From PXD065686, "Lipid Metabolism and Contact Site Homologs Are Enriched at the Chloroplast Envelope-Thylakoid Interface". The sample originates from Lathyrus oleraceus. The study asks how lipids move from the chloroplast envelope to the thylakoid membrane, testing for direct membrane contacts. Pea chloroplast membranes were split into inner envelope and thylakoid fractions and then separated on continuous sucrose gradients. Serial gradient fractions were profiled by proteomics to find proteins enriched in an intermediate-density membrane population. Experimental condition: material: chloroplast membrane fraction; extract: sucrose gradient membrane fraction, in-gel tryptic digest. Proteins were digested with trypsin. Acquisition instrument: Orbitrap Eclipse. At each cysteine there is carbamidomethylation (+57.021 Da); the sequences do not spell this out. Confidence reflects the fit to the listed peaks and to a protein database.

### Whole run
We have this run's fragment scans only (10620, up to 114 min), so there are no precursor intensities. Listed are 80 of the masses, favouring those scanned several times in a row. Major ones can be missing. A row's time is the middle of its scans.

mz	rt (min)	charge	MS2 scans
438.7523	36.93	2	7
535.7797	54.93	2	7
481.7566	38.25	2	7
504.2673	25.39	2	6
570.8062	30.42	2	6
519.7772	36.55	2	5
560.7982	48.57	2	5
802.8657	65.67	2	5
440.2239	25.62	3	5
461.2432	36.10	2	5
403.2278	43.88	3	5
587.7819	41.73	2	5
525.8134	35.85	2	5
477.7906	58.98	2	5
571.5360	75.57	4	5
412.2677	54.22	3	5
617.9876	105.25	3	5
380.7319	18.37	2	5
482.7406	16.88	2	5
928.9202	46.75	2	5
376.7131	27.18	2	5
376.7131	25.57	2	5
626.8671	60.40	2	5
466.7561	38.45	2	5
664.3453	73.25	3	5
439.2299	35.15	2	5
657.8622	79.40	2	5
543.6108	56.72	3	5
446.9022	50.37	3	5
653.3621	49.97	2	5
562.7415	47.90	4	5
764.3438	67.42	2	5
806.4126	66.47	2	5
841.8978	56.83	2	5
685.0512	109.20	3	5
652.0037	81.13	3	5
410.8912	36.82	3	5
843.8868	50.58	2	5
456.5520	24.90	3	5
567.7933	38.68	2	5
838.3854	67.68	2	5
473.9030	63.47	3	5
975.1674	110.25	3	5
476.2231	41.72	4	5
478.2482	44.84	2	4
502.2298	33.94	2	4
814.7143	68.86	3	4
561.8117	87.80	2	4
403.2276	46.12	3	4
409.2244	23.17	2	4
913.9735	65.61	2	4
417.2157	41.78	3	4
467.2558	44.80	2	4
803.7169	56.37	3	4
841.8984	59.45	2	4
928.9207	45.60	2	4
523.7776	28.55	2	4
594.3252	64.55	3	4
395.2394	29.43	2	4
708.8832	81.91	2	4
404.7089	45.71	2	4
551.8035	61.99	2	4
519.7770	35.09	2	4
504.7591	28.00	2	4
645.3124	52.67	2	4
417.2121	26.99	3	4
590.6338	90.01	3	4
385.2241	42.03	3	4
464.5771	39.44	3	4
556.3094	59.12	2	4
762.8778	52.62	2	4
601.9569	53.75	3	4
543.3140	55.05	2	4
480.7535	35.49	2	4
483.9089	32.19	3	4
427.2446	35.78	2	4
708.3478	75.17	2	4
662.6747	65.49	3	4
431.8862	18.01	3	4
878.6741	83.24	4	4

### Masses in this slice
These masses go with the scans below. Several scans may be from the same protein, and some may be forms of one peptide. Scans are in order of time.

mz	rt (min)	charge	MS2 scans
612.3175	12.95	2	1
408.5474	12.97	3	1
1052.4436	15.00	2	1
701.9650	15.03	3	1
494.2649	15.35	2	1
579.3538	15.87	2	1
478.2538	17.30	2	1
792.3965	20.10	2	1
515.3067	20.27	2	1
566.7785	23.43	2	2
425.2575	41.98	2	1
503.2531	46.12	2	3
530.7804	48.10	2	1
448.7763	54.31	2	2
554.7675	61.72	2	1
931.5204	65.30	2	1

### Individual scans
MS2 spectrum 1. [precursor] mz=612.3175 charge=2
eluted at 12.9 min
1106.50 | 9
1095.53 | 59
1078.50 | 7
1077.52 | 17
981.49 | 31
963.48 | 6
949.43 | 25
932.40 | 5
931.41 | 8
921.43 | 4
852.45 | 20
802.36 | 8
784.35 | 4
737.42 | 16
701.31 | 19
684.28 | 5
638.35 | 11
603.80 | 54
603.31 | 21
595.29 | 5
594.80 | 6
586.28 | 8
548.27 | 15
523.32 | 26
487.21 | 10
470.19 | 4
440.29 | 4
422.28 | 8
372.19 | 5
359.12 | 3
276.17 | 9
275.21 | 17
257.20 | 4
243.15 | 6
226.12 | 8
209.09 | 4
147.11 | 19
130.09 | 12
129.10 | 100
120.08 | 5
Annotation: 147.11 y1 | 275.21 y2 | 422.28 y3 | 523.32 y4 | 638.35 y5 | 737.42 y6 | 852.45 y7 | 981.49 y8 | 1095.53 y9 | 548.27 y9++ | 243.15 b2 | 372.19 b3 | 487.21 b4 | 586.28 b5 | 701.31 b6 | 802.36 b7 | 949.43 b8 | 1077.52 b9 | 129.10 y1-H2O | 130.09 y1-NH3 | 257.20 y2-H2O | 963.48 y8-H2O | 1078.50 y9-NH3 | 226.12 b2-NH3 | 470.19 b4-NH3 | 684.28 b6-NH3 | 784.35 b7-H2O | 931.41 b8-H2O | 932.40 b8-NH3 | 921.43 a8 | 603.31 parent-H2O++ | 603.80 parent-NH3++ | 276.17 internal FK | 359.12 internal NED | 120.08 imm F
Best match: KNEDVDTFKK
ID confidence: 99%
Protein: Uncharacterized protein (KIW84_042323, A0A9D4XFB2)

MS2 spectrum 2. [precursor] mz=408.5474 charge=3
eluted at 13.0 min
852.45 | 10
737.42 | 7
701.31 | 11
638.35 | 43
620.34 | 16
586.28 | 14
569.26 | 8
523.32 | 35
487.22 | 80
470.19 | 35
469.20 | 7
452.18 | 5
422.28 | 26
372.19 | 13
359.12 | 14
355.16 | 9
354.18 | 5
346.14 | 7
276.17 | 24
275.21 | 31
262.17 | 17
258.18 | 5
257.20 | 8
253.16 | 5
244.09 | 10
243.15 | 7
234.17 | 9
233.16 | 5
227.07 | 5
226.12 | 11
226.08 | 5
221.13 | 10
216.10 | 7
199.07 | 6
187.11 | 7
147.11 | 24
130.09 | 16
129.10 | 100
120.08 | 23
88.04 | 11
The same neutral mass as scan 1, at another charge and at about the same time. Recurring here: scan 1's b6, y1, y2, y3, y4, y5, y6 and y7.
Annotation: 147.11 y1 | 275.21 y2 | 422.28 y3 | 523.32 y4 | 262.17 y4++ | 638.35 y5 | 737.42 y6 | 852.45 y7 | 243.15 b2 | 372.19 b3 | 487.22 b4 | 586.28 b5 | 701.31 b6 | 129.10 y1-H2O | 130.09 y1-NH3 | 257.20 y2-H2O | 258.18 y2-NH3 | 253.16 y4-H2O++ | 620.34 y5-H2O | 226.12 b2-NH3 | 354.18 b3-H2O | 355.16 b3-NH3 | 469.20 b4-H2O | 470.19 b4-NH3 | 569.26 b5-NH3 | 216.10 internal NE-CO | 226.08 internal NE-H2O | 244.09 internal NE | 276.17 internal FK | 359.12 internal NED | 88.04 imm D | 120.08 imm F
Best match: KNEDVDTFKK
ID confidence: 99%
Protein: Uncharacterized protein (KIW84_042323, A0A9D4XFB2)

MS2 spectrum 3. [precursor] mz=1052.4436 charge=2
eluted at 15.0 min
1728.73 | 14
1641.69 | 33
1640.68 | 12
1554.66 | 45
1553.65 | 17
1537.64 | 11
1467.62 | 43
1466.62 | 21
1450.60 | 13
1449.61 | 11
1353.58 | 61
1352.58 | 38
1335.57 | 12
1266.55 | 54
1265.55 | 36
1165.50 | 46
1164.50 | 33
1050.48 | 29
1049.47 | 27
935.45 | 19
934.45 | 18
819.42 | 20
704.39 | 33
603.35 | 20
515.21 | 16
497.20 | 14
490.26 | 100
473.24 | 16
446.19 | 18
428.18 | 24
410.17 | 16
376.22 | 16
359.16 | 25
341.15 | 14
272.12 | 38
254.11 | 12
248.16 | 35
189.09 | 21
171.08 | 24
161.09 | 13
Annotation: 248.16 y2 | 376.22 y3 | 490.26 y4 | 603.35 y5 | 704.39 y6 | 819.42 y7 | 934.45 y8 | 1049.47 y9 | 1164.50 y10 | 1265.55 y11 | 1352.58 y12 | 1466.62 y13 | 1553.65 y14 | 1640.68 y15 | 189.09 b2 | 473.24 y4-NH3 | 1335.57 y12-NH3 | 1449.61 y13-NH3 | 171.08 b2-H2O | 272.12 b3-H2O | 359.16 b4-H2O | 446.19 b5-H2O | 161.09 a2 | 935.45 y8 iso1 | 1050.48 y9 iso1 | 1165.50 y10 iso1 | 1266.55 y11 iso1 | 1353.58 y12 iso1 | 1450.60 y13-NH3 iso1
Best match: STTSSSSNSTDDDDTINQTK
ID confidence: 99%
Protein: Uncharacterized protein (KIW84_070030, A0A9D4ZRL5)

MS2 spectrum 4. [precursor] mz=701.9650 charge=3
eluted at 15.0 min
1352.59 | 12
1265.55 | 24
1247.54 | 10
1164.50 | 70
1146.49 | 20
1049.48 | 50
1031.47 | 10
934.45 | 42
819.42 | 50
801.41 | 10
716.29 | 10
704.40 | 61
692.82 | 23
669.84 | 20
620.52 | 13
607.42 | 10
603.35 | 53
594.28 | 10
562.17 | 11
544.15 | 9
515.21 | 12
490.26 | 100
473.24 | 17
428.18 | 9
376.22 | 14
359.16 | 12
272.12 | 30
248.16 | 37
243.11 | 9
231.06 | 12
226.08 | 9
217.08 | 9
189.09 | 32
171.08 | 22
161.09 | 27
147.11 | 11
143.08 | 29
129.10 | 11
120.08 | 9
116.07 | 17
Same neutral mass as scan 3, in a different charge state and at about the same time. Recurring here: scan 3's y5, y6, y7, y8, y9, y10, y11 and y12.
Annotation: 147.11 y1 | 248.16 y2 | 376.22 y3 | 490.26 y4 | 603.35 y5 | 704.40 y6 | 819.42 y7 | 934.45 y8 | 1049.48 y9 | 1164.50 y10 | 1265.55 y11 | 1352.59 y12 | 189.09 b2 | 129.10 y1-H2O | 116.07 y2-NH3++ | 473.24 y4-NH3 | 801.41 y7-H2O | 1031.47 y9-H2O | 1146.49 y10-H2O | 1247.54 y11-H2O | 171.08 b2-H2O | 272.12 b3-H2O | 359.16 b4-H2O | 161.09 a2 | 217.08 internal TD | 231.06 internal DD | 243.11 internal NQ
Best match: STTSSSSNSTDDDDTINQTK
ID confidence: 99%
Protein: Uncharacterized protein (KIW84_070030, A0A9D4ZRL5)

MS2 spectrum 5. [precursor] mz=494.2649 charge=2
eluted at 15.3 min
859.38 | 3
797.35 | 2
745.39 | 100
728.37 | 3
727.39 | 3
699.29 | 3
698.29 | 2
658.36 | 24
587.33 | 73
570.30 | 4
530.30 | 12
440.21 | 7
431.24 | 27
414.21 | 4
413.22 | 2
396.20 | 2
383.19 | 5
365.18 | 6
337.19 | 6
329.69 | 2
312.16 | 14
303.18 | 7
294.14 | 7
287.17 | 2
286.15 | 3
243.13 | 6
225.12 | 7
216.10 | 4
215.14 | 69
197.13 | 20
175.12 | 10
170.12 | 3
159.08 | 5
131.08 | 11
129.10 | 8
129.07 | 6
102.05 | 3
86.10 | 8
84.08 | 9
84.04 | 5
Annotation: 175.12 y1 | 303.18 y2 | 431.24 y3 | 530.30 y4 | 587.33 y5 | 658.36 y6 | 329.69 y6++ | 745.39 y7 | 243.13 b2 | 286.15 y2-NH3 | 413.22 y3-H2O | 414.21 y3-NH3 | 570.30 y5-NH3 | 727.39 y7-H2O | 728.37 y7-NH3 | 225.12 b2-H2O | 312.16 b3-H2O | 383.19 b4-H2O | 440.21 b5-H2O | 102.05 a1 | 215.14 a2 | 129.07 internal AG | 131.08 internal SA-CO | 159.08 internal SA | 216.10 internal SAG | 84.04 imm E-H2O | 86.10 imm L/I
Best match: EISAGVQQR
ID confidence: 99%
Protein: NAD(P)H-quinone oxidoreductase subunit 1, chloroplastic (ndhA, A0A0F6NG26)

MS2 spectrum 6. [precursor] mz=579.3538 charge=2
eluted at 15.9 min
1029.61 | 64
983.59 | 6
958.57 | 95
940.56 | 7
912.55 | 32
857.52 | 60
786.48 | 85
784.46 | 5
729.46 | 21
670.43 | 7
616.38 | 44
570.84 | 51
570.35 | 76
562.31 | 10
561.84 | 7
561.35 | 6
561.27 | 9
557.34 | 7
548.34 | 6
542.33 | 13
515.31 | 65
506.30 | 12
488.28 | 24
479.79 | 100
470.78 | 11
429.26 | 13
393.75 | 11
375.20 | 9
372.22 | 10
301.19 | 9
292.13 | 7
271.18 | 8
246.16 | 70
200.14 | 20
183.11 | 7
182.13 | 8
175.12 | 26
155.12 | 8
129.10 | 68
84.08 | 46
Annotation: 175.12 y1 | 246.16 y2 | 375.20 y3 | 488.28 y4 | 616.38 y5 | 729.46 y6 | 786.48 y7 | 393.75 y7++ | 857.52 y8 | 429.26 y8++ | 958.57 y9 | 479.79 y9++ | 1029.61 y10 | 515.31 y10++ | 200.14 b2 | 301.19 b3 | 372.22 b4 | 542.33 b6 | 670.43 b7 | 912.55 b9 | 983.59 b10 | 940.56 y9-H2O | 470.78 y9-H2O++ | 506.30 y10-H2O++ | 182.13 b2-H2O | 183.11 b2-NH3 | 570.35 parent-H2O++ | 570.84 parent-NH3++ | 84.08 imm K-NH3
Best match: KATAGLKLEAR
ID confidence: 99%
Protein: Photosystem I reaction center subunit psaK, chloroplastic (KIW84_061056, A0A9D5A3M0)

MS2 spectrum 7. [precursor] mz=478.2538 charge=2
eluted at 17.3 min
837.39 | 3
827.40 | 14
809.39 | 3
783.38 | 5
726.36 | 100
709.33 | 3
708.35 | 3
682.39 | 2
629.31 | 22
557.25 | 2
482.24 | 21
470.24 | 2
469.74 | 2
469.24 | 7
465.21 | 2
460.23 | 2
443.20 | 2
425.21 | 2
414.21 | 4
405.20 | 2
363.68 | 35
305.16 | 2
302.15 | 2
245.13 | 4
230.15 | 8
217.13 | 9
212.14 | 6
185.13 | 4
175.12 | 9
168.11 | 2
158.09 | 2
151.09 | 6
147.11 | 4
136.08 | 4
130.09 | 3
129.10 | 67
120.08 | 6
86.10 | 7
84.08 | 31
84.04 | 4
Annotation: 175.12 y1 | 425.21 y3 | 482.24 y4 | 629.31 y5 | 726.36 y6 | 363.68 y6++ | 827.40 y7 | 414.21 y7++ | 230.15 b2 | 158.09 y1-NH3 | 245.13 y2-NH3 | 465.21 y4-NH3 | 708.35 y6-H2O | 709.33 y6-NH3 | 405.20 y7-H2O++ | 212.14 b2-H2O | 469.74 parent-NH3++ | 302.15 internal PFG | 84.08 imm K-NH3 | 120.08 imm F | 136.08 imm Y | 470.24 parent-NH3++ iso1
Best match: KTPFGYSR
ID confidence: 99%
Protein: Uncharacterized protein (KIW84_070030, A0A9D4ZRL5)

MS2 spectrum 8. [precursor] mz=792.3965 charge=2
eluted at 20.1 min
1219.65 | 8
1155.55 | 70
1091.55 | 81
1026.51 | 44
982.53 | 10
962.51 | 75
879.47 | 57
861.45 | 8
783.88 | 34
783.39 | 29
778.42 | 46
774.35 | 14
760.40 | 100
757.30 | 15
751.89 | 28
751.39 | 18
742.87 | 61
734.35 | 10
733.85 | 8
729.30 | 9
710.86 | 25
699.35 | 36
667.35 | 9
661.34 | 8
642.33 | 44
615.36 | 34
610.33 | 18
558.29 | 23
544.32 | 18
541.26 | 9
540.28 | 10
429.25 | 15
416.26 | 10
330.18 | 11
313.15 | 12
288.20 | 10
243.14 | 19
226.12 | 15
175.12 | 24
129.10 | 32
Annotation: 175.12 y1 | 288.20 y2 | 416.26 y3 | 544.32 y4 | 615.36 y5 | 778.42 y6 | 879.47 y7 | 1026.51 y8 | 1155.55 y9 | 642.33 y10++ | 699.35 y11++ | 742.87 y12++ | 429.25 b4 | 558.29 b5 | 962.51 y8-CH4SO | 1091.55 y9-CH4SO | 610.33 y10-CH4SO++ | 710.86 y12-CH4SO++ | 733.85 y12-H2O++ | 734.35 y12-NH3++ | 540.28 b5-H2O | 541.26 b5-NH3 | 760.40 parent-CH4SO++ | 783.39 parent-H2O++ | 783.88 parent-NH3++ | 243.14 internal NK | 330.18 internal SNK
Best match: VSNKEM(+15.99)TYAQQLR
ID confidence: 99%
Protein: Uncharacterized protein (KIW84_070030, A0A9D4ZRL5)

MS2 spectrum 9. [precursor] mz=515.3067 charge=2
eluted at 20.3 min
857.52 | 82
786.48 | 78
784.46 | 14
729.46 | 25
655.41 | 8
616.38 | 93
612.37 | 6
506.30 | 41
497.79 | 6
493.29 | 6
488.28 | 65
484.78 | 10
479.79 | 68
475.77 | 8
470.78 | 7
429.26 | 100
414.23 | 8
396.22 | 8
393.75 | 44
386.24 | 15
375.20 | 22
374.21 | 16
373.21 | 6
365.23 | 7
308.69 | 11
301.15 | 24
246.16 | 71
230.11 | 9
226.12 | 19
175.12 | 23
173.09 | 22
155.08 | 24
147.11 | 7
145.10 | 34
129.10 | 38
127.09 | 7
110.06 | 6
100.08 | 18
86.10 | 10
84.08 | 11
Against scan 6, the neutral mass is about 128.09 Da lighter. Shared peaks include scan 6's y4, y5, y6, y7, y7++, y8, y8++ and y9++. Shifted by that mass: scan 6's b3 to 173.09 (b2 here), b6 to 414.23 (b5 here), b9 to 784.46 (b8 here).
Annotation: 175.12 y1 | 246.16 y2 | 375.20 y3 | 488.28 y4 | 616.38 y5 | 308.69 y5++ | 729.46 y6 | 365.23 y6++ | 786.48 y7 | 393.75 y7++ | 857.52 y8 | 429.26 y8++ | 479.79 y9++ | 173.09 b2 | 301.15 b4 | 414.23 b5 | 655.41 b7 | 784.46 b8 | 470.78 y9-H2O++ | 155.08 b2-H2O | 226.12 b3-H2O | 396.22 b5-H2O | 145.10 a2 | 386.24 a5 | 506.30 parent-H2O++ | 230.11 internal TAG | 84.08 imm K-NH3 | 86.10 imm L/I
Best match: ATAGLKLEAR
ID confidence: 99%
Protein: Photosystem I reaction center subunit psaK, chloroplastic (KIW84_061056, A0A9D5A3M0)

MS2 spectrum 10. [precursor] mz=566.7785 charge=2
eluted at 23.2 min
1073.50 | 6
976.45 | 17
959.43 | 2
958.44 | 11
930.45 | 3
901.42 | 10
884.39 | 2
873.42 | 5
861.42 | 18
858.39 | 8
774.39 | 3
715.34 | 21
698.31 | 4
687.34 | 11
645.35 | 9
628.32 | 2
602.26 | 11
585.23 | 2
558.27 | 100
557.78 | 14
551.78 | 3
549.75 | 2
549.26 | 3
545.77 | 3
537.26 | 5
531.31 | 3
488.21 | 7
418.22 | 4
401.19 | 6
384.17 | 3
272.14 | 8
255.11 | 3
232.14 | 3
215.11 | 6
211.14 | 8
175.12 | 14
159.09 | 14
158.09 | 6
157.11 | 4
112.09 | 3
Annotation: 175.12 y1 | 232.14 y2 | 418.22 y3 | 531.31 y4 | 645.35 y5 | 774.39 y6 | 861.42 y7 | 976.45 y8 | 272.14 b2 | 488.21 b4 | 602.26 b5 | 715.34 b6 | 901.42 b7 | 958.44 b8 | 157.11 y1-H2O | 158.09 y1-NH3 | 215.11 y2-NH3 | 401.19 y3-NH3 | 628.32 y5-NH3 | 959.43 y8-NH3 | 255.11 b2-NH3 | 585.23 b5-NH3 | 698.31 b6-NH3 | 884.39 b7-NH3 | 687.34 a6 | 873.42 a7 | 930.45 a8 | 557.78 parent-H2O++ | 558.27 parent-NH3++ | 112.09 imm R-NH3 | 159.09 imm W
Best match: RDSENLWGR
ID confidence: 99%
Protein: Photosystem II protein D1 (psbA, P06585)

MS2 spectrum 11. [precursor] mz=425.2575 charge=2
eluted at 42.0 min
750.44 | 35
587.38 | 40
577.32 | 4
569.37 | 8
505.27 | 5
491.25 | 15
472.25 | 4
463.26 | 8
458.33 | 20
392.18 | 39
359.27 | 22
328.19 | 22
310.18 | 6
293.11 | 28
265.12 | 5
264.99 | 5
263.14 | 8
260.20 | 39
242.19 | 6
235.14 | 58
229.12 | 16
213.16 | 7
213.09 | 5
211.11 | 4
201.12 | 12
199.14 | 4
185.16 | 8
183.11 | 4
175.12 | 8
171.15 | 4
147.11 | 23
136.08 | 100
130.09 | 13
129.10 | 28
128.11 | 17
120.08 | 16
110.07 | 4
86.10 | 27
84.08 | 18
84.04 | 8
Annotation: 147.11 y1 | 260.20 y2 | 359.27 y3 | 458.33 y4 | 587.38 y5 | 750.44 y6 | 263.14 b2 | 392.18 b3 | 491.25 b4 | 129.10 y1-H2O | 130.09 y1-NH3 | 242.19 y2-H2O | 569.37 y5-H2O | 235.14 a2 | 463.26 a4 | 171.15 internal VV-CO | 185.16 internal VL-CO | 199.14 internal VV | 201.12 internal EV-CO | 211.11 internal EV-H2O | 213.16 internal VL | 229.12 internal EV | 265.12 internal YE-CO | 293.11 internal YE | 310.18 internal EVV-H2O | 328.19 internal EVV | 84.04 imm E-H2O | 84.08 imm K-NH3 | 86.10 imm L/I | 136.08 imm Y
Best match: VYEVVLK
ID confidence: 99%
Protein: 15-cis-phytoene synthase (KIW84_055405, A0A9D4WVP3)

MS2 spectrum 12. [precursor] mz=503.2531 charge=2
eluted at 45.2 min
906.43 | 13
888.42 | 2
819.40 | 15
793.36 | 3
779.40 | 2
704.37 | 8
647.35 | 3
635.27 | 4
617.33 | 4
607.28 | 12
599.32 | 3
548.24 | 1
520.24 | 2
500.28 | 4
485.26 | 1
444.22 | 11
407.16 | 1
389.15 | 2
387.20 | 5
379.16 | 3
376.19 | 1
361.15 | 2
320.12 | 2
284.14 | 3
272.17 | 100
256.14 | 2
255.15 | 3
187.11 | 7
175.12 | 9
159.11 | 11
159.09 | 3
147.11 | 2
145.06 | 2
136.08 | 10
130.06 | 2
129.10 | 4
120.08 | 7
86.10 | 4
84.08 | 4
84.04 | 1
Annotation: 175.12 y1 | 272.17 y2 | 387.20 y3 | 500.28 y4 | 647.35 y5 | 704.37 y6 | 819.40 y7 | 906.43 y8 | 187.11 b2 | 255.15 y2-NH3 | 888.42 y8-H2O | 159.11 a2 | 320.12 internal N(+0.98)GF | 376.19 internal FLD | 407.16 internal SN(+0.98)GF | 86.10 imm L/I | 120.08 imm F
Best match: VSN(+0.98)GFLDPR
ID confidence: 99%
Protein: Uncharacterized protein (KIW84_042323, A0A9D4XFB2)

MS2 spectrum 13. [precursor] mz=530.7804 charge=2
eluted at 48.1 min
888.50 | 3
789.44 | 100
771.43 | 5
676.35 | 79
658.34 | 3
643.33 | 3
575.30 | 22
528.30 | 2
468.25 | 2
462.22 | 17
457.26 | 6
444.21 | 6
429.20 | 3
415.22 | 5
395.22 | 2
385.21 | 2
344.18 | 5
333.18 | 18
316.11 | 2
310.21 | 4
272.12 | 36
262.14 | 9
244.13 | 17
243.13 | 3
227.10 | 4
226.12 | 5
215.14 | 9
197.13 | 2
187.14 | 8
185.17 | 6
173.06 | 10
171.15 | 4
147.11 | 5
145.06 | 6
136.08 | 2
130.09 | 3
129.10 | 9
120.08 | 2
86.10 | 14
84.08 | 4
Annotation: 147.11 y1 | 262.14 y2 | 333.18 y3 | 462.22 y4 | 575.30 y5 | 676.35 y6 | 789.44 y7 | 395.22 y7++ | 888.50 y8 | 173.06 b2 | 272.12 b3 | 385.21 b4 | 129.10 y1-H2O | 130.09 y1-NH3 | 444.21 y4-H2O | 658.34 y6-H2O | 771.43 y7-H2O | 468.25 b5-H2O | 145.06 a2 | 244.13 a3 | 187.14 internal IT-CO | 197.13 internal IT-H2O | 215.14 internal IT | 243.13 internal LE | 316.11 internal EAD | 344.18 internal TLE | 415.22 internal TLEA | 429.20 internal LEAD | 84.08 imm K-NH3 | 86.10 imm L/I
Best match: DGVITLEADK
ID confidence: 99%
Protein: Cyanobacterial aminoacyl-tRNA synthetase CAAD domain-containing protein (KIW84_023003, A0A9D4YDW2)

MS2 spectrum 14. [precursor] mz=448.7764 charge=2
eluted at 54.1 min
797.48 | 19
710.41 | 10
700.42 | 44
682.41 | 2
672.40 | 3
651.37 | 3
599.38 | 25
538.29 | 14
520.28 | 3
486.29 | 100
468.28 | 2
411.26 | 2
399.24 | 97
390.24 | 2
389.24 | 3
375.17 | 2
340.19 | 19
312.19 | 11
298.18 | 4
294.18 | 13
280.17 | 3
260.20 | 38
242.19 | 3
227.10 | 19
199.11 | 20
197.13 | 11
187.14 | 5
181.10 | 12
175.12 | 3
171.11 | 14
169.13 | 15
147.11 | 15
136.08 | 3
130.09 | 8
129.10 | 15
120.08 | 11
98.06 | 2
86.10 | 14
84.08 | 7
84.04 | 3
Annotation: 147.11 y1 | 260.20 y2 | 389.24 y3 | 486.29 y4 | 599.38 y5 | 700.42 y6 | 797.48 y7 | 399.24 y7++ | 197.13 b2 | 298.18 b3 | 411.26 b4 | 129.10 y1-H2O | 130.09 y1-NH3 | 242.19 y2-H2O | 468.28 y4-H2O | 682.41 y6-H2O | 390.24 y7-H2O++ | 280.17 b3-H2O | 169.13 a2 | 171.11 internal PT-CO | 181.10 internal PT-H2O | 199.11 internal PT | 227.10 internal PE | 294.18 internal PTI-H2O | 312.19 internal PTI | 340.19 internal IPE | 538.29 internal PTIPE | 651.37 internal PTIPEI | 84.04 imm E-H2O | 84.08 imm K-NH3 | 86.10 imm L/I
Best match: VPTIPEIK
ID confidence: 99%
Protein: Uncharacterized protein (KIW84_071551, A0A9D4ZTV3)

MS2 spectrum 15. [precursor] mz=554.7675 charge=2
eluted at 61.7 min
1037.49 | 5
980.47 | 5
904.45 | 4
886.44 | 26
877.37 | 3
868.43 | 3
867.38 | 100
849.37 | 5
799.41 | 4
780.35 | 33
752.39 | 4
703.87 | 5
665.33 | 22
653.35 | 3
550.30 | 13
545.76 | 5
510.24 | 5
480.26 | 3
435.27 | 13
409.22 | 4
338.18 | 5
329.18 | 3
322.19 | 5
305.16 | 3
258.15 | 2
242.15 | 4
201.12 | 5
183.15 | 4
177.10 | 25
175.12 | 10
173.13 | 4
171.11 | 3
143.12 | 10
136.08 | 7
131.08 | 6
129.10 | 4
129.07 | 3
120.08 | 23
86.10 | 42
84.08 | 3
Annotation: 175.12 y1 | 322.19 y2 | 435.27 y3 | 550.30 y4 | 665.33 y5 | 780.35 y6 | 867.38 y7 | 980.47 y8 | 1037.49 y9 | 129.07 b2 | 242.15 b3 | 329.18 b4 | 305.16 y2-NH3 | 849.37 y7-H2O | 510.24 y9-H2O++ | 545.76 parent-H2O++ | 143.12 internal GL-CO | 171.11 internal GL | 173.13 internal LS-CO | 201.12 internal LS | 258.15 internal GLS | 86.10 imm L/I | 120.08 imm F
Best match: AGLSDDDIFR
ID confidence: 99%
Protein: 15-cis-phytoene synthase (KIW84_055405, A0A9D4WVP3)

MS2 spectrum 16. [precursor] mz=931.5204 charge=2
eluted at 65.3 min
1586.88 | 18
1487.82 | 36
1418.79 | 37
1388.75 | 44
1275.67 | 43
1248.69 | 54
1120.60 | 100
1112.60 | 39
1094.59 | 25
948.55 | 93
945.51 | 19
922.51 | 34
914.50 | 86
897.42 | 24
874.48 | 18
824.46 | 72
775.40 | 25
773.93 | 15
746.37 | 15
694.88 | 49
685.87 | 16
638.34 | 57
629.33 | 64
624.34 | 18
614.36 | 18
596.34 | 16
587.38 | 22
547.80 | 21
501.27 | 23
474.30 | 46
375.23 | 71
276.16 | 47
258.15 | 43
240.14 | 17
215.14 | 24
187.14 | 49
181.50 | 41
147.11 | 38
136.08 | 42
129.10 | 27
Annotation: 147.11 y1 | 276.16 y2 | 375.23 y3 | 474.30 y4 | 587.38 y5 | 948.55 y8 | 1120.60 y10 | 1248.69 y11 | 1418.79 y13 | 773.93 y14++ | 824.46 y15++ | 215.14 b2 | 501.27 b5 | 614.36 b6 | 914.50 b9 | 1112.60 b11 | 1275.67 b12 | 638.34 b12++ | 1388.75 b13 | 694.88 b13++ | 1487.82 b14 | 1586.88 b15 | 129.10 y1-H2O | 258.15 y2-H2O | 596.34 b6-H2O | 1094.59 b11-H2O | 547.80 b11-H2O++ | 629.33 b12-H2O++ | 685.87 b13-H2O++ | 187.14 a2 | 922.51 parent-H2O++ | 136.08 imm Y
Best match: TLTQGLKGDPTYLVVEK
ID confidence: 99%
Protein: Cytochrome b6-f complex iron-sulfur subunit, chloroplastic (petC, P26291)

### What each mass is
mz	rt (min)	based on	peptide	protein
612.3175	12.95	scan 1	KNEDVDTFKK	Uncharacterized protein (A0A9D4XFB2)
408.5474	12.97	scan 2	KNEDVDTFKK	Uncharacterized protein (A0A9D4XFB2)
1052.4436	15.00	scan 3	STTSSSSNSTDDDDTINQTK	Uncharacterized protein (A0A9D4ZRL5)
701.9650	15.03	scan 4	STTSSSSNSTDDDDTINQTK	Uncharacterized protein (A0A9D4ZRL5)
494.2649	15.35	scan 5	EISAGVQQR	ndhA
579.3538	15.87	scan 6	KATAGLKLEAR	Photosystem I reaction center subunit psaK, chloroplastic (A0A9D5A3M0)
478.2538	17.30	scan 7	KTPFGYSR	Uncharacterized protein (A0A9D4ZRL5)
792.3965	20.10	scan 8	VSNKEM(+15.99)TYAQQLR	Uncharacterized protein (A0A9D4ZRL5)
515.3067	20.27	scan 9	ATAGLKLEAR	Photosystem I reaction center subunit psaK, chloroplastic (A0A9D5A3M0)
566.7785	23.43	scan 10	RDSENLWGR	psbA
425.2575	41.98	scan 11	VYEVVLK	15-cis-phytoene synthase (A0A9D4WVP3)
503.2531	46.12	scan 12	VSN(+0.98)GFLDPR	Uncharacterized protein (A0A9D4XFB2)
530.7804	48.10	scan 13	DGVITLEADK	Cyanobacterial aminoacyl-tRNA synthetase CAAD domain-containing protein (A0A9D4YDW2)
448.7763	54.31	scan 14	VPTIPEIK	Uncharacterized protein (A0A9D4ZTV3)
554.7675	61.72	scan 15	AGLSDDDIFR	15-cis-phytoene synthase (A0A9D4WVP3)
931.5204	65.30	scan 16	TLTQGLKGDPTYLVVEK	petC

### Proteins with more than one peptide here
- Scans 1, 2 and 12: 2 peptides of Uncharacterized protein (KIW84_042323, A0A9D4XFB2). These scans cover residues 90-98 and 216-225 of its 251 residues.
- Scans 3, 4, 7 and 8: 3 peptides of Uncharacterized protein (KIW84_070030, A0A9D4ZRL5). These scans cover residues 64-83, 86-93 and 148-160 of its 192 residues.
- Scans 6 and 9: 2 peptides of Photosystem I reaction center subunit psaK, chloroplastic (KIW84_061056, A0A9D5A3M0). These scans cover residues 79-89 of its 130 residues.
- Scans 11 and 15: 2 peptides of 15-cis-phytoene synthase (KIW84_055405, A0A9D4WVP3). These scans cover residues 133-139 and 363-372 of its 469 residues.